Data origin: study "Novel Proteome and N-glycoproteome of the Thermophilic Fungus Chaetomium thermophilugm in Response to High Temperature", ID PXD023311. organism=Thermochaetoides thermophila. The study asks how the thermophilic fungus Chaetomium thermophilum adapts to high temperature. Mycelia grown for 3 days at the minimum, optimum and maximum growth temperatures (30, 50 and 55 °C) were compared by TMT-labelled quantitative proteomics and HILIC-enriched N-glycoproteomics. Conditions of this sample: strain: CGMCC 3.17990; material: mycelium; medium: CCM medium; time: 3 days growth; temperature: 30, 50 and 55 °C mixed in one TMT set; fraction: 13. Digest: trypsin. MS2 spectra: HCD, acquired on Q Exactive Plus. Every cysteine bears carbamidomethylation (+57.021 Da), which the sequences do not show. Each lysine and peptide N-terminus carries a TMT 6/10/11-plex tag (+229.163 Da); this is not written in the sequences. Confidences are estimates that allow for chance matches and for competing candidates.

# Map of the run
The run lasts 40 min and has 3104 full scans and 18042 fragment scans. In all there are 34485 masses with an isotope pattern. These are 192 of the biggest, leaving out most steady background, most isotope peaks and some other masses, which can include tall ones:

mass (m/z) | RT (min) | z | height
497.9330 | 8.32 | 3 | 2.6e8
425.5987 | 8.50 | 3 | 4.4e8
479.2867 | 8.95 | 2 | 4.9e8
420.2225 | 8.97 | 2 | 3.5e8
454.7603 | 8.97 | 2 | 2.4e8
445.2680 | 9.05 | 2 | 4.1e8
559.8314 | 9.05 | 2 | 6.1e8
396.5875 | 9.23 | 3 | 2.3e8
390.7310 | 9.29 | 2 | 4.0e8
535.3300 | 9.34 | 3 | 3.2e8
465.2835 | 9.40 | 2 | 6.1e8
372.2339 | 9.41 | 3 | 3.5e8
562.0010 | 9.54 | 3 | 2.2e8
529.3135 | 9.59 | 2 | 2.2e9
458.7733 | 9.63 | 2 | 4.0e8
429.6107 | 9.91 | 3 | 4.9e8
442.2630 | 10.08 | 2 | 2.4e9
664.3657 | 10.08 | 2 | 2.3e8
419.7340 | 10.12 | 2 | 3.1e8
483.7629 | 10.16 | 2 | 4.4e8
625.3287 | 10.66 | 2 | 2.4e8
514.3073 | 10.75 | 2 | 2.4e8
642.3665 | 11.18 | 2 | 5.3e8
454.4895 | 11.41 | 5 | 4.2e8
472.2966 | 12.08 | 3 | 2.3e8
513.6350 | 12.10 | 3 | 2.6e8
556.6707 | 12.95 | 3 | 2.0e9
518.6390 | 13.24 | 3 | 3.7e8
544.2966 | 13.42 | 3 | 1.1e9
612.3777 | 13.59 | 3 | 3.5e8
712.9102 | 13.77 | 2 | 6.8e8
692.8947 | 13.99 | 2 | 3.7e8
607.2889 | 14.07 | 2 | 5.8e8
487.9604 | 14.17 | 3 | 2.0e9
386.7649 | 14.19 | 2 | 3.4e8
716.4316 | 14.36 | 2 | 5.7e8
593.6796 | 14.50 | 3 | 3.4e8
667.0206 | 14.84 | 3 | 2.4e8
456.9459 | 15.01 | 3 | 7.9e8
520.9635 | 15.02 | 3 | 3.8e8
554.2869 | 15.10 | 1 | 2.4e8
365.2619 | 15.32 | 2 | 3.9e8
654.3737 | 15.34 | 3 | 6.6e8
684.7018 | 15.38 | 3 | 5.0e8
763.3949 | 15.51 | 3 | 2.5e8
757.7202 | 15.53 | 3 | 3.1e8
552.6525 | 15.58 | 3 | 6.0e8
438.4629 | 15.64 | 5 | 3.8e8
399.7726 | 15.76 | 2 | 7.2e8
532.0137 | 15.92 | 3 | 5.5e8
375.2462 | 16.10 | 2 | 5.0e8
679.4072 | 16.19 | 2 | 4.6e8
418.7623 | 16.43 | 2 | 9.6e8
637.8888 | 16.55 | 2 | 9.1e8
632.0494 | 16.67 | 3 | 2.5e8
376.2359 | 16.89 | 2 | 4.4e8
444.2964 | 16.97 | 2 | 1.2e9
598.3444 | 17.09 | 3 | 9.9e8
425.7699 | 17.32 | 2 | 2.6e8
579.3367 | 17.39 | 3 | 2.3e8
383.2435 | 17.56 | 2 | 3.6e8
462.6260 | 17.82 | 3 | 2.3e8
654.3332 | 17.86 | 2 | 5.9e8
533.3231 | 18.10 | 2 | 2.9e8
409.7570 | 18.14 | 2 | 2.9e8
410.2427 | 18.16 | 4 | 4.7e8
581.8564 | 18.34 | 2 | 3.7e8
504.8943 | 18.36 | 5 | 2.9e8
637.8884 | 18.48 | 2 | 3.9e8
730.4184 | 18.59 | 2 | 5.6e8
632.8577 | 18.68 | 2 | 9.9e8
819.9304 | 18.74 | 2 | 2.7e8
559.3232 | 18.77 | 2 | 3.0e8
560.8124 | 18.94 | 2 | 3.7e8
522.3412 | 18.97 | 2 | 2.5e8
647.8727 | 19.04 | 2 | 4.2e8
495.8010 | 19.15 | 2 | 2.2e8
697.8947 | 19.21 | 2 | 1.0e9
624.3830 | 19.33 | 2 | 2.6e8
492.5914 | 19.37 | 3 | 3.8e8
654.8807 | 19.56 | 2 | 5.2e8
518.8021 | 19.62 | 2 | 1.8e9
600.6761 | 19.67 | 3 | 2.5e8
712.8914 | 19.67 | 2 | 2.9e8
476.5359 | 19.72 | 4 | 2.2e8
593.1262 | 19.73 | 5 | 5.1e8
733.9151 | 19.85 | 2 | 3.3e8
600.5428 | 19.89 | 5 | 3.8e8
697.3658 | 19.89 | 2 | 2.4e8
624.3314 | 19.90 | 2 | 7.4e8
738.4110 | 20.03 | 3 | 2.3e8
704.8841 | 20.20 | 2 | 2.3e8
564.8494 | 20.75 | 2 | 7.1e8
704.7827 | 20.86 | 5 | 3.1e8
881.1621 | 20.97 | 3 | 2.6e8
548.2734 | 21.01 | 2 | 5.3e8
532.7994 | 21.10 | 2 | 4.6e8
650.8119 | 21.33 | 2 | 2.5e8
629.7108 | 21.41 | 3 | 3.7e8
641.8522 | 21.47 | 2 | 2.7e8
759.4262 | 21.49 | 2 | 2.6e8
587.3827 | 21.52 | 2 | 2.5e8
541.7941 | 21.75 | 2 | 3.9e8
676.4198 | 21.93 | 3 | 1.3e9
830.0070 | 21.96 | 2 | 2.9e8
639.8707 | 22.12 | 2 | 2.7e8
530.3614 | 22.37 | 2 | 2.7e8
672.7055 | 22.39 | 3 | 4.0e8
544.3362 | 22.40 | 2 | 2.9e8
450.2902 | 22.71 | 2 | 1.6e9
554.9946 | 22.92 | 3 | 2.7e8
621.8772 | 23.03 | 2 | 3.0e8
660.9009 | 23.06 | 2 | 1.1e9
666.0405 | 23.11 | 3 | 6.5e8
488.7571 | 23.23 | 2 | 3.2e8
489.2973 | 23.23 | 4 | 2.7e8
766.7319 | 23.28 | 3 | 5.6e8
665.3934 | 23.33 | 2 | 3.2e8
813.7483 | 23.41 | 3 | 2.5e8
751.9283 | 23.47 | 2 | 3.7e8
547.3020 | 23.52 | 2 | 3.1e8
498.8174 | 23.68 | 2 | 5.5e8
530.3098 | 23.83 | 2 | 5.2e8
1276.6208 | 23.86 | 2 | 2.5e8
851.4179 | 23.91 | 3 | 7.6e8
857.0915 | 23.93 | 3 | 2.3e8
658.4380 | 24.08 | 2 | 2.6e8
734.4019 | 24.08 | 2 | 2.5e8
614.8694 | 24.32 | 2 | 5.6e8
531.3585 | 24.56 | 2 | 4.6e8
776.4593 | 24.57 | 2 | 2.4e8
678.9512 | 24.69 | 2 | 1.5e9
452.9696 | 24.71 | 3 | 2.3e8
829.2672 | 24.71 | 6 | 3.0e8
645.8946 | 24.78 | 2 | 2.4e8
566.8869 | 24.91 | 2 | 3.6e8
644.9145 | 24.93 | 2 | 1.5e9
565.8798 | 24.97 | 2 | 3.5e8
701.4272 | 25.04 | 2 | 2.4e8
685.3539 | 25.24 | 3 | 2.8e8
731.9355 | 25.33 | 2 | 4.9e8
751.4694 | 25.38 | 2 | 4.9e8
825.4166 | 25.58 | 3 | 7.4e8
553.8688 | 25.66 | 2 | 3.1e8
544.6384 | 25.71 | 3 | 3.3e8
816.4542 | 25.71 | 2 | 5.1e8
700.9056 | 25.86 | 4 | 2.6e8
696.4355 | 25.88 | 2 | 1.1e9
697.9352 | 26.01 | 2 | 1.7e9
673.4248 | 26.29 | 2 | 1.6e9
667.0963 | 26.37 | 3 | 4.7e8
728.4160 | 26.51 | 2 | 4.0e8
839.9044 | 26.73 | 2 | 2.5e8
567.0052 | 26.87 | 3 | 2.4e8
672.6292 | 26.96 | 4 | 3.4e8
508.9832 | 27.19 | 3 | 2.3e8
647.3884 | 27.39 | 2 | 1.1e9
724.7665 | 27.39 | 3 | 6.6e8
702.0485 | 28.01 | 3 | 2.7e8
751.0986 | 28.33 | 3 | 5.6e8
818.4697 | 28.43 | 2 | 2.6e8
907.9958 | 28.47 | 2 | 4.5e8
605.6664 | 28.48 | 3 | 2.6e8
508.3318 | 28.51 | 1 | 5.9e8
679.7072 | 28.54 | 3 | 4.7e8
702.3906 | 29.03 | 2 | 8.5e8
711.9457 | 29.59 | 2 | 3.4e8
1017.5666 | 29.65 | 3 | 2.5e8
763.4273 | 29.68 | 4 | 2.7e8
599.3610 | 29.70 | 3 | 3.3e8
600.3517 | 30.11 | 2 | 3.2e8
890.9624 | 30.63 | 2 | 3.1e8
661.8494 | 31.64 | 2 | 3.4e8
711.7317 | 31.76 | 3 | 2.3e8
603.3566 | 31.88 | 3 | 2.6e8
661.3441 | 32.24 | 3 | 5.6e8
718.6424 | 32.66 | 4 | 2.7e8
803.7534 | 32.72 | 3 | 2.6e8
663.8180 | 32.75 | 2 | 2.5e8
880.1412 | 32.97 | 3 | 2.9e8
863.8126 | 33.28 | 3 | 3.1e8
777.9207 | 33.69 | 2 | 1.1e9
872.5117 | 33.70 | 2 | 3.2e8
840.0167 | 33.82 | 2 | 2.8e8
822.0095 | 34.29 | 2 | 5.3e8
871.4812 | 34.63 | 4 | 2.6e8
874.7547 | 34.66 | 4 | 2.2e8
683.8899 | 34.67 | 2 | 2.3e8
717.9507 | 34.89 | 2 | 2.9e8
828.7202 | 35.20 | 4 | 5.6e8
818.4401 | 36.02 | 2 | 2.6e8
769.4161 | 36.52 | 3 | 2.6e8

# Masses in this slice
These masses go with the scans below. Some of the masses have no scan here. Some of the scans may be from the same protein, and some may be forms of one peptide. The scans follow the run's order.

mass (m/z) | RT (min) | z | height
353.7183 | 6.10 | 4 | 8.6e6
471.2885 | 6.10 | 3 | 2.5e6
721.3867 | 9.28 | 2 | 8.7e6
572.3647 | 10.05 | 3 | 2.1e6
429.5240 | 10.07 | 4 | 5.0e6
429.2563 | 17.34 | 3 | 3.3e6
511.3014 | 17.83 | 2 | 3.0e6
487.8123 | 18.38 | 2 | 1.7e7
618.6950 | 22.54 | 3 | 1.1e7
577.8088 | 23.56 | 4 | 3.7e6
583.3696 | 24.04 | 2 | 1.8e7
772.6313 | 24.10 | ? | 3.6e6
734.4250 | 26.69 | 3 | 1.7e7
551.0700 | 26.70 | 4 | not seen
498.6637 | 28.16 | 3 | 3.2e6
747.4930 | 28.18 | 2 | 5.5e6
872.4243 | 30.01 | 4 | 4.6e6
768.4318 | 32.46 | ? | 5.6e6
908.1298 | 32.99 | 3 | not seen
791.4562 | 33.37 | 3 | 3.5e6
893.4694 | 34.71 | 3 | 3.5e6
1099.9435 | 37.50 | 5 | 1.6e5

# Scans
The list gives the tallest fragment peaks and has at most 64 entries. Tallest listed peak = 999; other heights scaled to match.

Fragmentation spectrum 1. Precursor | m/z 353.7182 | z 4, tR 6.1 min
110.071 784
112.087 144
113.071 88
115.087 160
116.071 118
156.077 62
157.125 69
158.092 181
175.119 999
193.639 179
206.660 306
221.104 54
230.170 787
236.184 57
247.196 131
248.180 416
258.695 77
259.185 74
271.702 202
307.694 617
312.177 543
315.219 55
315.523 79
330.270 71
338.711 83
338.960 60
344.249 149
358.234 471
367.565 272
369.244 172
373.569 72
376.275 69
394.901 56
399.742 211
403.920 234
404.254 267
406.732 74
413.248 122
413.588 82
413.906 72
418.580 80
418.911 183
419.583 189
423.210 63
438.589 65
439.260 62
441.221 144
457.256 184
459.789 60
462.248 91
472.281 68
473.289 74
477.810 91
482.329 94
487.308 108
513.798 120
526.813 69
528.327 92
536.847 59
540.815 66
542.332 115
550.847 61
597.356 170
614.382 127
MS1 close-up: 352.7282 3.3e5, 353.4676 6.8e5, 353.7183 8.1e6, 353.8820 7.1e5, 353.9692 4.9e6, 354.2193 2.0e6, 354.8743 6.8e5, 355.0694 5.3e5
Call: RIDKEHR
Estimated confidence: very high
Assigned peaks: 110.07 H immonium; 112.09 R-NH3 immonium; 158.09 y(1)-NH3; 175.12 y(1); 193.64 b(1)(2+); 230.17 cleaved tag; 307.69 b(3)(2+); 312.18 y(2); 367.57 b(5)(3+); 399.74 y(4)(2+); 413.25 b(6)(3+); 423.21 y(3)-H2O; 441.22 y(3); 457.26 y(5)(2+); 473.29 internal DK; 477.81 b(4)-NH3(2+); 482.33 b(2)-NH3; 487.31 internal KE; 513.80 y(6)(2+); 542.33 b(5)-NH3(2+); 550.85 b(5)(2+); 597.36 b(3)-NH3; 614.38 b(3)

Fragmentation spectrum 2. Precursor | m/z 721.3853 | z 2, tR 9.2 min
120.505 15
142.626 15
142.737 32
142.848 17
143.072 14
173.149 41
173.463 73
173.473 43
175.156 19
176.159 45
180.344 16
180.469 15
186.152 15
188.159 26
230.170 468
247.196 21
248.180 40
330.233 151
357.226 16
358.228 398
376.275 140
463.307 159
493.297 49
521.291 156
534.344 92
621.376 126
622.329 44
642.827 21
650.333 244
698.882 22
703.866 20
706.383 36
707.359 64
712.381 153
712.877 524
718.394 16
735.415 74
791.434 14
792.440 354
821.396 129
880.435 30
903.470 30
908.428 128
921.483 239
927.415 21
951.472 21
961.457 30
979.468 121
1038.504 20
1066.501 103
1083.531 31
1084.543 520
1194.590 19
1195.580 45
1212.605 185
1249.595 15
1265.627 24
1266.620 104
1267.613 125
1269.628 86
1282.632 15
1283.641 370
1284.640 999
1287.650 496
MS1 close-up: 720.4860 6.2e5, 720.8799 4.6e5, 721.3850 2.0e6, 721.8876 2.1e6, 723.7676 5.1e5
Call: QYEGNSASK
Estimated confidence: very high
Assigned peaks: 230.17 cleaved tag; 330.23 a(1); 358.23 b(1); 376.28 y(1); 463.31 y(2); 493.30 a(2); 521.29 b(2); 534.34 y(3); 621.38 y(4); 650.33 b(3); 707.36 b(4); 712.38 precursor-H2O(2+); 712.88 precursor-NH3(2+); 718.39 y(5)-NH3; 735.42 y(5); 792.44 y(6); 821.40 b(5); 880.44 a(6); 903.47 y(7)-H2O; 908.43 b(6); 921.48 y(7); 951.47 a(7); 961.46 b(7)-H2O; 979.47 b(7); 1038.50 a(8); 1066.50 b(8); 1084.54 y(8)

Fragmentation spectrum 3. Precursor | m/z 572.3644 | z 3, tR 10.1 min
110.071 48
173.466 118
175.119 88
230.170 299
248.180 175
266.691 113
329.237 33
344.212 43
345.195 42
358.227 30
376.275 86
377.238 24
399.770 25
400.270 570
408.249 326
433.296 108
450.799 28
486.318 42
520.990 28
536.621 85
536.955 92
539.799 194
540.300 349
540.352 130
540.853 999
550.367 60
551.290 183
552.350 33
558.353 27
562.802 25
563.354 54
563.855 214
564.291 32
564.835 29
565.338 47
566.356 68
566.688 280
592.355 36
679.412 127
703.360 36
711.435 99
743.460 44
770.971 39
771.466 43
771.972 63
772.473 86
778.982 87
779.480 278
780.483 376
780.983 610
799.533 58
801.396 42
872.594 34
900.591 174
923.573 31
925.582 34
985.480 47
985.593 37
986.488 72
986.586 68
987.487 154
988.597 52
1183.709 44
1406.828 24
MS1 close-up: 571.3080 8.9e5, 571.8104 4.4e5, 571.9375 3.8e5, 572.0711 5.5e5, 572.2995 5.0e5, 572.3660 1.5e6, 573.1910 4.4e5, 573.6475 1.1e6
Call: KLAEAPDRK
Estimated confidence: very high
Assigned peaks: 230.17 cleaved tag; 266.69 y(2)(2+); 376.28 y(1); 408.25 y(5)(2+); 450.80 b(4)(2+); 486.32 b(5)(2+); 564.84 y(8)(2+); 566.36 precursor-H2O(3+); 566.69 precursor-NH3(3+); 592.36 b(7)(2+); 872.59 a(4); 900.59 b(4); 1183.71 b(7)

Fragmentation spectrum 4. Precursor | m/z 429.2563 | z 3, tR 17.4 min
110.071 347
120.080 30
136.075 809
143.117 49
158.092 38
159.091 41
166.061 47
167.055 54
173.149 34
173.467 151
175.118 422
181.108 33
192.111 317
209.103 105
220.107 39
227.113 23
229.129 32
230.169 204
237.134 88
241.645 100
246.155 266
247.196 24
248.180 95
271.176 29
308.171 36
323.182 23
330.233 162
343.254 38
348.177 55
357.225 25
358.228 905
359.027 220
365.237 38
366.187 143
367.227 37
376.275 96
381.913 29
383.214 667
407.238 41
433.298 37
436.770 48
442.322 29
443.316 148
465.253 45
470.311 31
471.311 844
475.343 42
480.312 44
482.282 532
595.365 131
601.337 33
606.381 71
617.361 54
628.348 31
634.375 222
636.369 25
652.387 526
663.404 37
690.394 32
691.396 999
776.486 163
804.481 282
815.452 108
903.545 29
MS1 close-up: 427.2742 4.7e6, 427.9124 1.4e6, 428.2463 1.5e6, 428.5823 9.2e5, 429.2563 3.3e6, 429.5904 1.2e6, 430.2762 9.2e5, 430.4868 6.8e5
Call: QLYGLVHAR
Estimated confidence: very high
Assigned peaks: 110.07 H immonium; 136.08 Y immonium; 158.09 y(1)-NH3; 175.12 y(1); 181.11 internal HA-CO; 192.11 y(3)(2+); 209.10 internal HA; 229.13 y(2)-NH3; 230.17 cleaved tag; 237.13 internal VH; 241.65 y(4)(2+); 246.16 y(2); 308.17 internal VHA; 330.23 a(1); 358.23 b(1); 366.19 y(3)-NH3; 383.21 y(3); 407.24 internal GLVH; 443.32 a(2); 465.25 y(4)-NH3; 471.31 b(2); 482.28 y(4); 595.37 y(5); 606.38 a(3); 634.38 b(3); 652.39 y(6); 663.40 a(4); 691.40 b(4); 776.49 a(5); 804.48 b(5); 815.45 y(7); 903.55 b(6)

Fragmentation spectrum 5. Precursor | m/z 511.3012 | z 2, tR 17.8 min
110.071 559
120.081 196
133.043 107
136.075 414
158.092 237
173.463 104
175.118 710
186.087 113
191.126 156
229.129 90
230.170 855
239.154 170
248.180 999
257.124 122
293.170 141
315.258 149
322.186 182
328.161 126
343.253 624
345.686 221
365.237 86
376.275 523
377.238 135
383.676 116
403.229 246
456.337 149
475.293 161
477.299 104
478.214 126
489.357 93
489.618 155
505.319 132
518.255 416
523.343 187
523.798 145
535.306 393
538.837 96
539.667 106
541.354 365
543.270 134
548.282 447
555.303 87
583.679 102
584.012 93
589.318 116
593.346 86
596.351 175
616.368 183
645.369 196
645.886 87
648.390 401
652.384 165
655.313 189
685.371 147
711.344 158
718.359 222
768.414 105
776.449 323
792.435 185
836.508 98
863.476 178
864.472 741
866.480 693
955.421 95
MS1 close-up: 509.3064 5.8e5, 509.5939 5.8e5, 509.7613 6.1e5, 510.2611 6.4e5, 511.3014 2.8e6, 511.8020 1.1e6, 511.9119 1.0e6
Call: FSALQAR
Estimated confidence: very high
Assigned peaks: 120.08 F immonium; 158.09 y(1)-NH3; 175.12 y(1); 229.13 y(2)-NH3; 230.17 cleaved tag; 377.24 b(1); 535.31 b(3); 645.37 y(6); 648.39 b(4); 776.45 b(5)

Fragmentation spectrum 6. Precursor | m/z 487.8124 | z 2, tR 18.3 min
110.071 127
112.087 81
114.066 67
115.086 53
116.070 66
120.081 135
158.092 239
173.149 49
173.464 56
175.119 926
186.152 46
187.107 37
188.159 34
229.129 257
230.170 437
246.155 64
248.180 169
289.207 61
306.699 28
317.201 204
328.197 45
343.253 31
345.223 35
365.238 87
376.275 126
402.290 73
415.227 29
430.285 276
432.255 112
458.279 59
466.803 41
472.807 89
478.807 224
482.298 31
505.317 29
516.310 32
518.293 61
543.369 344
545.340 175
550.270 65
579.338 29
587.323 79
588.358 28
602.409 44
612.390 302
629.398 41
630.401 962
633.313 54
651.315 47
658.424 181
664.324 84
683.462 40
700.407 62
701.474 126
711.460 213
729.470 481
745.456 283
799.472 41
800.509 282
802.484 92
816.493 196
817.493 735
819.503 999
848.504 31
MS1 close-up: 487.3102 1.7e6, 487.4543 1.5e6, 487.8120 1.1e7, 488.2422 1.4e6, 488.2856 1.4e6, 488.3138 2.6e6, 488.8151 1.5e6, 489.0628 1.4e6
Call: SILSVAR
Estimated confidence: high
Lower-ranked matches: SLLSVAR (very low)
These differ only by I and L, which have the same mass.
Assigned peaks, taking the likeliest candidate: 112.09 R-NH3 immonium; 158.09 y(1)-NH3; 175.12 y(1); 187.11 internal SV; 229.13 y(2)-NH3; 230.17 cleaved tag; 246.16 y(2); 289.21 a(1); 317.20 b(1); 328.20 y(3)-NH3; 345.22 y(3); 402.29 a(2); 415.23 y(4)-NH3; 430.29 b(2); 432.26 y(4); 478.81 precursor-H2O(2+); 543.37 b(3); 545.34 y(5); 602.41 a(4); 612.39 b(4)-H2O; 630.40 b(4); 658.42 y(6); 701.47 a(5); 711.46 b(5)-H2O; 729.47 b(5); 800.51 b(6)

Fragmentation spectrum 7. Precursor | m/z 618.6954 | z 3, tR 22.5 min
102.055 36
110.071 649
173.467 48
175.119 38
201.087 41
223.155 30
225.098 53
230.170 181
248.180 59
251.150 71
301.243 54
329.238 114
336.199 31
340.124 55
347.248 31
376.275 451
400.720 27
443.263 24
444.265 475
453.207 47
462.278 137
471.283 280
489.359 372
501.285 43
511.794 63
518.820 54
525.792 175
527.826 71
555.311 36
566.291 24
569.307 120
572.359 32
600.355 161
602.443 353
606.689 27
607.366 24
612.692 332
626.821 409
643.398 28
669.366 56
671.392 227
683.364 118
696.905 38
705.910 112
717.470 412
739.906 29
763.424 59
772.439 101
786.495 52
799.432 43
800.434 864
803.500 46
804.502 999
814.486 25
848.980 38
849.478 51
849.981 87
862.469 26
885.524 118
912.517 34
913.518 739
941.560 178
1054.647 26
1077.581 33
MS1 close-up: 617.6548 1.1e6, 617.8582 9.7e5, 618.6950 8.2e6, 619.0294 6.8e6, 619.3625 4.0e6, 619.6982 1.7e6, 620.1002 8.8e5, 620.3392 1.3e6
Call: VN[Deamidated]GVAELHSDLIK
Estimated confidence: very high
Assigned peaks: 102.06 E immonium; 110.07 H immonium; 201.09 internal AE; 223.16 internal LH-CO; 225.10 internal HS; 230.17 cleaved tag; 251.15 internal LH; 301.24 a(1); 329.24 b(1); 340.12 internal HSD; 376.28 y(1); 444.27 b(2); 453.21 internal LHSD; 462.28 y(6)-H2O(2+); 471.28 y(6)(2+); 489.36 y(2); 501.29 b(3); 518.82 y(7)-H2O(2+); 525.79 b(8)(2+); 527.83 y(7)(2+); 569.31 b(9)(2+); 572.36 a(4); 600.36 b(4); 602.44 y(3); 612.69 precursor-H2O(3+); 626.82 b(10)(2+); 643.40 a(5); 671.39 b(5); 683.36 b(11)(2+); 696.91 y(11)-H2O(2+); 705.91 y(11)(2+); 717.47 y(4); 739.91 b(12)(2+); 763.42 y(12)(2+); 772.44 a(6); 786.50 y(5)-H2O; 800.43 b(6); 804.50 y(5); 885.52 a(7); 913.52 b(7); 941.56 y(6); 1054.65 y(7)

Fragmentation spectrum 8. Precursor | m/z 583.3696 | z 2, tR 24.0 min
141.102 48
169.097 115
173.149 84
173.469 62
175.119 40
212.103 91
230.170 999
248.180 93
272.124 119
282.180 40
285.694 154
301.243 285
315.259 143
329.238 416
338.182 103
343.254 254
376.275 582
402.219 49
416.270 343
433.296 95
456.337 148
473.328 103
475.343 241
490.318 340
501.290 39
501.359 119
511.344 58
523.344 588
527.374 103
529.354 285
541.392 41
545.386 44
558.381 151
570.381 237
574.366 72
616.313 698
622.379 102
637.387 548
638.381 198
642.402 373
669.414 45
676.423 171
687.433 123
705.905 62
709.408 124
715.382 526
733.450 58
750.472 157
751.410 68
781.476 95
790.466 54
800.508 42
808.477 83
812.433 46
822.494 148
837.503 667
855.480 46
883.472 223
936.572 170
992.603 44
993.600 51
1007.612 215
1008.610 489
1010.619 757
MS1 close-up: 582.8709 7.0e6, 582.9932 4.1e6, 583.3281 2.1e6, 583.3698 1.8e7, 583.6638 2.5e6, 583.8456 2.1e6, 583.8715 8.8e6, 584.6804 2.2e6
Call: VSIFGGK
Estimated confidence: very high
Assigned peaks: 230.17 cleaved tag; 301.24 a(1); 329.24 b(1); 376.28 y(1); 416.27 b(2); 433.30 y(2); 490.32 y(3); 501.36 a(3); 511.34 b(3)-H2O; 529.35 b(3); 574.37 precursor-H2O(2+); 637.39 y(4); 676.42 b(4); 733.45 b(5); 750.47 y(5); 790.47 b(6); 837.50 y(6)
Looks chimeric with: GDVDVPALEM[Oxidation]VK, 3+, precursor 582.99. Ions: 402.22 b(2); 475.34 y(2); 501.29 b(3); 616.31 b(4); 622.38 y(3); 715.38 b(5); 812.43 b(6); 883.47 b(7)

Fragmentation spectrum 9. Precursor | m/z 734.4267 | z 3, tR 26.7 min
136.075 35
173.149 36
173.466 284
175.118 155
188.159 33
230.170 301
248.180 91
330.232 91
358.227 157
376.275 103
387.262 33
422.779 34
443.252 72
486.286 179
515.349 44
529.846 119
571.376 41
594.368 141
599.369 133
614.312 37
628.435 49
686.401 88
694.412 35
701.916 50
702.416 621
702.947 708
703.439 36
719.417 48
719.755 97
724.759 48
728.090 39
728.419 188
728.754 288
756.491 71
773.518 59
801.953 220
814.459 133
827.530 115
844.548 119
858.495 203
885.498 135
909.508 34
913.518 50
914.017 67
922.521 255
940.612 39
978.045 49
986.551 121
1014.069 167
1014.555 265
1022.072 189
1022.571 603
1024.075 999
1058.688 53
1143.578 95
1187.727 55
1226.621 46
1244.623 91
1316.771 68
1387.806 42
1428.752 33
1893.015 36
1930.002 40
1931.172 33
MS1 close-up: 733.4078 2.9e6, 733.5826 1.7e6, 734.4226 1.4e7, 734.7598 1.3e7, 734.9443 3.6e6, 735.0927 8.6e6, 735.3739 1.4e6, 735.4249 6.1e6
Call: QQLSQAEETIAQLKR
Estimated confidence: very high
Assigned peaks: 175.12 y(1); 230.17 cleaved tag; 330.23 a(1); 358.23 b(1); 387.26 y(4)(2+); 422.78 y(5)(2+); 486.29 b(2); 515.35 y(2)-NH3; 529.85 y(7)(2+); 571.38 a(3); 594.37 y(8)(2+); 599.37 b(3); 628.44 y(3)-NH3; 686.40 b(4); 694.41 y(10)(2+); 728.42 precursor-H2O(3+); 728.75 precursor-NH3(3+); 756.49 y(4)-NH3; 773.52 y(4); 801.95 y(12)(2+); 814.46 b(5); 827.53 y(5)-NH3; 844.55 y(5); 858.50 y(13)(2+); 885.50 b(6); 913.52 y(14)-H2O(2+); 914.02 y(14)-NH3(2+); 922.52 y(14)(2+); 940.61 y(6)-NH3; 1014.07 b(14)(2+); 1058.69 y(7); 1143.58 b(8); 1187.73 y(8); 1226.62 b(9)-H2O; 1244.62 b(9); 1316.77 y(9); 1387.81 y(10); 1428.75 b(11)

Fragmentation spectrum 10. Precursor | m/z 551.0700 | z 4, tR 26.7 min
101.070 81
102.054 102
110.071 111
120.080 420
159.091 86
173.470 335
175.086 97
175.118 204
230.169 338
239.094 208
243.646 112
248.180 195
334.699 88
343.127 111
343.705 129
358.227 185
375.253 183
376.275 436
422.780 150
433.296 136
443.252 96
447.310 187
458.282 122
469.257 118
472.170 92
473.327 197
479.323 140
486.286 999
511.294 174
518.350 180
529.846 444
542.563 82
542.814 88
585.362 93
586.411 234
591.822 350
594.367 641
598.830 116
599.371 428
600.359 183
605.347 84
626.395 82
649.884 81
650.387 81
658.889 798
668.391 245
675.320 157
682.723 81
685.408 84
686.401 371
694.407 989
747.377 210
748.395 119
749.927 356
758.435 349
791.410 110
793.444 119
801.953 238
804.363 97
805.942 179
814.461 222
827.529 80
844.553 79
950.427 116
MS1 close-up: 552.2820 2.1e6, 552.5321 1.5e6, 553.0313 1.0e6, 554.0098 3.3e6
The same neutral mass as scan 9, at another charge and at about the same time. Recurring here: scan 9's b(5), y(1), y(5), y(5)(2+), y(7)(2+), y(8)(2+), y(10)(2+) and y(12)(2+).
Call: QQLSQAEETIAQLKR
Estimated confidence: very high
Assigned peaks: 101.07 Q immonium; 102.05 E immonium; 175.12 y(1); 230.17 cleaved tag; 358.23 b(1); 422.78 y(5)(2+); 469.26 b(2)-NH3; 479.32 y(6)(2+); 486.29 b(2); 529.85 y(7)(2+); 585.36 y(8)-H2O(2+); 594.37 y(8)(2+); 599.37 b(3); 649.88 y(9)-H2O(2+); 650.39 y(9)-H2O(2+) iso1; 658.89 y(9)(2+); 668.39 b(4)-H2O; 685.41 y(10)-H2O(2+); 686.40 b(4); 694.41 y(10)(2+); 749.93 y(11)-NH3(2+); 758.44 y(11)(2+); 793.44 y(12)-NH3(2+); 801.95 y(12)(2+); 814.46 b(5); 827.53 y(5)-NH3; 844.55 y(5)

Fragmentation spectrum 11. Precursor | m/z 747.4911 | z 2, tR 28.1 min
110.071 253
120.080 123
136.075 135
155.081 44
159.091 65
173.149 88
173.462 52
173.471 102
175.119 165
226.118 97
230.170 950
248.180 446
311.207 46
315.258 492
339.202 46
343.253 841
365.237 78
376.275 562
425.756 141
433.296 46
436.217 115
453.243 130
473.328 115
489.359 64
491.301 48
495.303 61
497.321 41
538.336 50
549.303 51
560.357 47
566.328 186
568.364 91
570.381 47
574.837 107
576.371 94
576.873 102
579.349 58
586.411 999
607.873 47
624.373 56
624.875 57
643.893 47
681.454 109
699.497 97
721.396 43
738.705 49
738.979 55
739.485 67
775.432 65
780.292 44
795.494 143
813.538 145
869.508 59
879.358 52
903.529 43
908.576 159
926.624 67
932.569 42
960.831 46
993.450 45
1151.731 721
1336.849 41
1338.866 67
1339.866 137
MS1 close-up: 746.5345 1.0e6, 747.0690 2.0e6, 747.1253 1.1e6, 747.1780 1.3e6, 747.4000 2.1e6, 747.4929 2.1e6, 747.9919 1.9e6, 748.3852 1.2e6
Call: IPGAINIPIK
Estimated confidence: very high
Assigned peaks: 155.08 internal PG; 226.12 internal PGA; 230.17 cleaved tag; 315.26 a(1); 339.20 internal PGAI; 343.25 b(1); 376.28 y(1); 453.24 internal PGAIN; 489.36 y(2); 566.33 internal PGAINI; 568.36 b(4); 576.37 y(9)(2+); 576.87 y(9)(2+) iso1; 586.41 y(3); 681.45 b(5); 699.50 y(4); 738.98 precursor-NH3(2+); 739.49 precursor-NH3(2+) iso1; 795.49 b(6); 813.54 y(5); 908.58 b(7); 926.62 y(6); 1151.73 y(9)

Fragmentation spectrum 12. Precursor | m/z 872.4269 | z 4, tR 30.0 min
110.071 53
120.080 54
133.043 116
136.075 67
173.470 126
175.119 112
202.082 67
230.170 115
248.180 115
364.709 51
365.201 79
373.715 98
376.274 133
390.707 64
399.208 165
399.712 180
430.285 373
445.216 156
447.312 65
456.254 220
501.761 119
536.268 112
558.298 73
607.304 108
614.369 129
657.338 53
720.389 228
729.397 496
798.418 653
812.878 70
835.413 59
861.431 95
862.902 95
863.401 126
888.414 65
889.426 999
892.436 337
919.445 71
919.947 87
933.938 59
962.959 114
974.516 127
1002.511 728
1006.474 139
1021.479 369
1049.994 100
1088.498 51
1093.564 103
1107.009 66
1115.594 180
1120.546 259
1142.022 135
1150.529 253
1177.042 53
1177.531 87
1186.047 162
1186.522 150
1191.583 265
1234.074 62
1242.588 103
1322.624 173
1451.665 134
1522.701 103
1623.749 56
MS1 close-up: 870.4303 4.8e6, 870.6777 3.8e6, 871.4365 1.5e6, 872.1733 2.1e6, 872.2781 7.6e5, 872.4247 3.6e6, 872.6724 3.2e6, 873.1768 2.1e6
Call: SLPSDCILASNSSSLTTAEMAVEGDLAHSHR isolated at M+1
Estimated confidence: very high
Assigned peaks: 110.07 H immonium; 133.04 C(cam) immonium; 175.12 y(1); 202.08 internal SN; 230.17 cleaved tag; 399.21 y(3); 430.29 b(2); 536.27 y(4); 607.30 y(5); 614.37 b(4); 720.39 y(6); 729.40 b(5); 835.41 y(7); 861.43 a(6); 862.90 y(16)(2+); 863.40 y(16)(2+) iso1; 889.43 b(6); 892.44 y(8); 919.45 y(17)(2+); 919.95 y(17)(2+) iso1; 962.96 y(18)(2+); 974.52 a(7); 1002.51 b(7); 1006.47 y(19)(2+); 1021.48 y(9); 1049.99 y(20)(2+); 1107.01 y(21)(2+); 1115.59 b(8); 1120.55 y(10); 1142.02 y(22)-NH3(2+); 1150.53 y(22)(2+); 1177.04 y(23)-H2O(2+); 1177.53 y(23)-NH3(2+); 1186.05 y(23)(2+); 1191.58 y(11); 1234.07 y(24)-NH3(2+); 1242.59 y(24)(2+); 1322.62 y(12); 1451.67 y(13); 1522.70 y(14); 1623.75 y(15)

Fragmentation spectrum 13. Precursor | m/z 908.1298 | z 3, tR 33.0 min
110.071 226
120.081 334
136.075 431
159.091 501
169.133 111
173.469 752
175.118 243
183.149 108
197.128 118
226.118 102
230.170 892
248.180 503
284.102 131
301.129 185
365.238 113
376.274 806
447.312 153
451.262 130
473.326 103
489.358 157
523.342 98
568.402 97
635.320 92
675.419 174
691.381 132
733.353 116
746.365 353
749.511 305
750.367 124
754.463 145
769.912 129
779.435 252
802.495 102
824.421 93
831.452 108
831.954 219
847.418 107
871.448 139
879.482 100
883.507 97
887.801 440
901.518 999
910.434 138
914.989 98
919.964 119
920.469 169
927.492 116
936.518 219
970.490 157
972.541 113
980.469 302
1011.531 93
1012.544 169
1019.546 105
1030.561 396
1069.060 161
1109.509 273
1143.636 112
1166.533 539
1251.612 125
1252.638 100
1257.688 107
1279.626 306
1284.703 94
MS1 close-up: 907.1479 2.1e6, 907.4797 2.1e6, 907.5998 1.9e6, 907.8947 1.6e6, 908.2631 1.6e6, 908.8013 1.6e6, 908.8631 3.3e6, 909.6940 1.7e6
Call: CINEYAEGIWNIEPLKGEE
Estimated confidence: very high
Assigned peaks: 136.08 Y immonium; 159.09 W immonium; 230.17 cleaved tag; 451.26 y(6)(2+); 568.40 internal PLK; 691.38 y(4); 746.37 b(4); 754.46 internal PLKGE; 883.51 y(6)-H2O; 901.52 y(6); 980.47 b(6); 1012.54 y(7)-H2O; 1030.56 y(7); 1109.51 b(7); 1143.64 y(8); 1166.53 b(8); 1257.69 y(9); 1279.63 b(9)

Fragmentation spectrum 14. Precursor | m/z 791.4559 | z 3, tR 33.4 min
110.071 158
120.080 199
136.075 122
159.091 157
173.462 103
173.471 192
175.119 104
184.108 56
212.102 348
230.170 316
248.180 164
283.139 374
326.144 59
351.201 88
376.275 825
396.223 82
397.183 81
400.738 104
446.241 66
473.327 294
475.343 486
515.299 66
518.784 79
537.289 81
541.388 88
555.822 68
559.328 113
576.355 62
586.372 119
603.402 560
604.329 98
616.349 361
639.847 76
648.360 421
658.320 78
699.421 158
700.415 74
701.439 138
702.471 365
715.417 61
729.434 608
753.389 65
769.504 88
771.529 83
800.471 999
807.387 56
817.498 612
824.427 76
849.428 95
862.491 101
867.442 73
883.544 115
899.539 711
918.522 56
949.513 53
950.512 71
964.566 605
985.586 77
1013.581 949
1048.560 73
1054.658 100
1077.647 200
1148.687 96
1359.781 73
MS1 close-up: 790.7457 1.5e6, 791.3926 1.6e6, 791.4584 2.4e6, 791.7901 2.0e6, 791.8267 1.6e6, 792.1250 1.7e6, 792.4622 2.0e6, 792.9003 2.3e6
Call: DTLGIAVNPNALFDVQVK
Estimated confidence: very high
Assigned peaks: 120.08 F immonium; 184.11 internal NP-CO; 212.10 internal NP; 230.17 cleaved tag; 283.14 internal PNA; 326.14 internal NPN; 376.28 y(1); 396.22 internal PNAL; 397.18 internal NPNA; 400.74 y(5)-NH3(2+); 446.24 b(2); 475.34 y(2); 559.33 b(3); 586.37 y(3)-NH3; 603.40 y(3); 616.35 b(4); 658.32 internal PNALFD; 701.44 a(5); 702.47 y(4); 729.43 b(5); 800.47 b(6); 817.50 y(5); 899.54 b(7); 964.57 y(6); 985.59 a(8); 1013.58 b(8); 1077.65 y(7); 1148.69 y(8); 1359.78 y(10)

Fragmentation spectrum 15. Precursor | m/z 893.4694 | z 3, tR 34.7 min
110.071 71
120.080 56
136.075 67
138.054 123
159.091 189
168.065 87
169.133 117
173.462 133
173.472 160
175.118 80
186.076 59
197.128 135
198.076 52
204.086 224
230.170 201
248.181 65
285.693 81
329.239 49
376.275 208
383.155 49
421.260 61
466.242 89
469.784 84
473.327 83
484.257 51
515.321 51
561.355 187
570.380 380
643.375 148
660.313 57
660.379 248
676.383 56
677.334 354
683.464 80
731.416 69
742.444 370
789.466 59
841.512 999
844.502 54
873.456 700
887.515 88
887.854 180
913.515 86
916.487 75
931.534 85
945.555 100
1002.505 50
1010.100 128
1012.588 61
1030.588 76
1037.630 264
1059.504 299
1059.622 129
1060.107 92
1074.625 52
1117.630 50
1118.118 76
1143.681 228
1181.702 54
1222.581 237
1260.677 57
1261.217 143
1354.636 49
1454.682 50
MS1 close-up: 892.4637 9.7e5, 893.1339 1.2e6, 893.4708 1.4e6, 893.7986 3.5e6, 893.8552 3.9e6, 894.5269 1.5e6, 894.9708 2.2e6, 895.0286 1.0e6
Call: VWAGVVPVWTMYGEPVPAGYNR isolated at M+1
Estimated confidence: high
Assigned peaks: 136.08 Y immonium; 159.09 W immonium; 169.13 internal VP-CO; 175.12 y(1); 197.13 internal VP; 230.17 cleaved tag; 329.24 b(1); 484.26 internal PVWT; 515.32 b(2); 643.38 b(4); 660.31 y(6)-NH3; 677.33 y(6); 742.44 b(5); 841.51 b(6); 873.46 y(8); 1002.51 y(9); 1037.63 b(8); 1222.58 y(11); 1454.68 y(13)

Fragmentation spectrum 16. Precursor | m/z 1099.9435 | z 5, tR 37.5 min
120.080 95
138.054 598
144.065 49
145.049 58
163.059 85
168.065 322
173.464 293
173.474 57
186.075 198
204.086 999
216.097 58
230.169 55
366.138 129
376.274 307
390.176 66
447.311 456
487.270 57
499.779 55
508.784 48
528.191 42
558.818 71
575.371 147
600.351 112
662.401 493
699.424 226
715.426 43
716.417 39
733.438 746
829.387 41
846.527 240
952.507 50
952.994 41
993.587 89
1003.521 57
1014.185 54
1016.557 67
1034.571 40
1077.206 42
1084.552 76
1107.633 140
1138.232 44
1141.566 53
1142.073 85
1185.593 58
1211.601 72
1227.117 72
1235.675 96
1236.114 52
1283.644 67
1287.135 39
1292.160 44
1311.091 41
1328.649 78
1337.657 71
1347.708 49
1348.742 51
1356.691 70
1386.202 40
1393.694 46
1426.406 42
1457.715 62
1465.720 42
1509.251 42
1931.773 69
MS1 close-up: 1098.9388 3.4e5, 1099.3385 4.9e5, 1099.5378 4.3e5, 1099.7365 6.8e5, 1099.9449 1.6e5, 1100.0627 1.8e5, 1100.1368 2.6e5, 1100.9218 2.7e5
Call: not identified

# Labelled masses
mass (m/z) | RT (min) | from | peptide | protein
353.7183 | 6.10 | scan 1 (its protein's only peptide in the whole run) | RIDKEHR | Nuclear cap-binding protein subunit 2 (G0S4F4) (rests on one peptide)
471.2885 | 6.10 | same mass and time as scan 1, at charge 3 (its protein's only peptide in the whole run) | RIDKEHR | Nuclear cap-binding protein subunit 2 (G0S4F4) (rests on one peptide)
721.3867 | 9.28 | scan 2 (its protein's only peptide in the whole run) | QYEGNSASK | Endoplasmic reticulum transmembrane protein (G0SCT2) (rests on one peptide)
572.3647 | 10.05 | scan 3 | KLAEAPDRK | Thiosulfate sulfurtransferase-like protein (G0S8G2)
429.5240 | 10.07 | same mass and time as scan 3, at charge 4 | KLAEAPDRK | Thiosulfate sulfurtransferase-like protein (G0S8G2)
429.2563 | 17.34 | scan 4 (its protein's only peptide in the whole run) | QLYGLVHAR | Enzyme regulator-like protein (G0S0H1) (rests on one peptide)
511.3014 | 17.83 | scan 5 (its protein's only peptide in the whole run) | FSALQAR | WD40 repeat-containing protein (G0SHD8) (rests on one peptide)
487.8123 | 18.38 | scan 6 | SILSVAR | Alpha-1,4 glucan phosphorylase (G0S3W5)
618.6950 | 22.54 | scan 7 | VN[Deamidated]GVAELHSDLIK | Alpha-1,4 glucan phosphorylase (G0S3W5)
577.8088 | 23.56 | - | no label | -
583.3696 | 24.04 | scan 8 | VSIFGGK | Alpha-1,4 glucan phosphorylase (G0S3W5)
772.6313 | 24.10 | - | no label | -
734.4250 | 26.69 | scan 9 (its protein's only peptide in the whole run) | QQLSQAEETIAQLKR | Putative VAMP-associated protein (G0SEG6) (rests on one peptide)
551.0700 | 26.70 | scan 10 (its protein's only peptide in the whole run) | QQLSQAEETIAQLKR | Putative VAMP-associated protein (G0SEG6) (rests on one peptide)
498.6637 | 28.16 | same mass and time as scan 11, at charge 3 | IPGAINIPIK | Thiosulfate sulfurtransferase-like protein (G0S8G2)
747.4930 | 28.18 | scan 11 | IPGAINIPIK | Thiosulfate sulfurtransferase-like protein (G0S8G2)
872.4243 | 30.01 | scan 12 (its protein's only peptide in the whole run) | SLPSDCILASNSSSLTTAEMAVEGDLAHSHR isolated at M+1 | 3-hydroxyacyl-CoA dehydrogenase-like protein (G0S6H4) (rests on one peptide)
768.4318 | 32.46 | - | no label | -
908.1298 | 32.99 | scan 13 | CINEYAEGIWNIEPLKGEE | Alpha-1,4 glucan phosphorylase (G0S3W5)
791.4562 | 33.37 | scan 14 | DTLGIAVNPNALFDVQVK | Alpha-1,4 glucan phosphorylase (G0S3W5)
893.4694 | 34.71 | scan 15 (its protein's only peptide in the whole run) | VWAGVVPVWTMYGEPVPAGYNR isolated at M+1 | Putative FMN binding protein (G0SAQ1) (rests on one peptide)
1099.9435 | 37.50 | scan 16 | no label | -

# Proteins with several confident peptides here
- Scans 3 and 11: 2 peptides of Thiosulfate sulfurtransferase-like protein (CTHT_0029770, G0S8G2, Chaetomium thermophilum). These scans cover residues 119-127 and 145-154 of its 226 residues.
- Scans 6, 7, 8, 13 and 14: 5 peptides of Alpha-1,4 glucan phosphorylase (CTHT_0039120, G0S3W5, Chaetomium thermophilum). These scans cover residues 500-512, 601-618, 655-661, 852-858 and 867-885 of its 885 residues.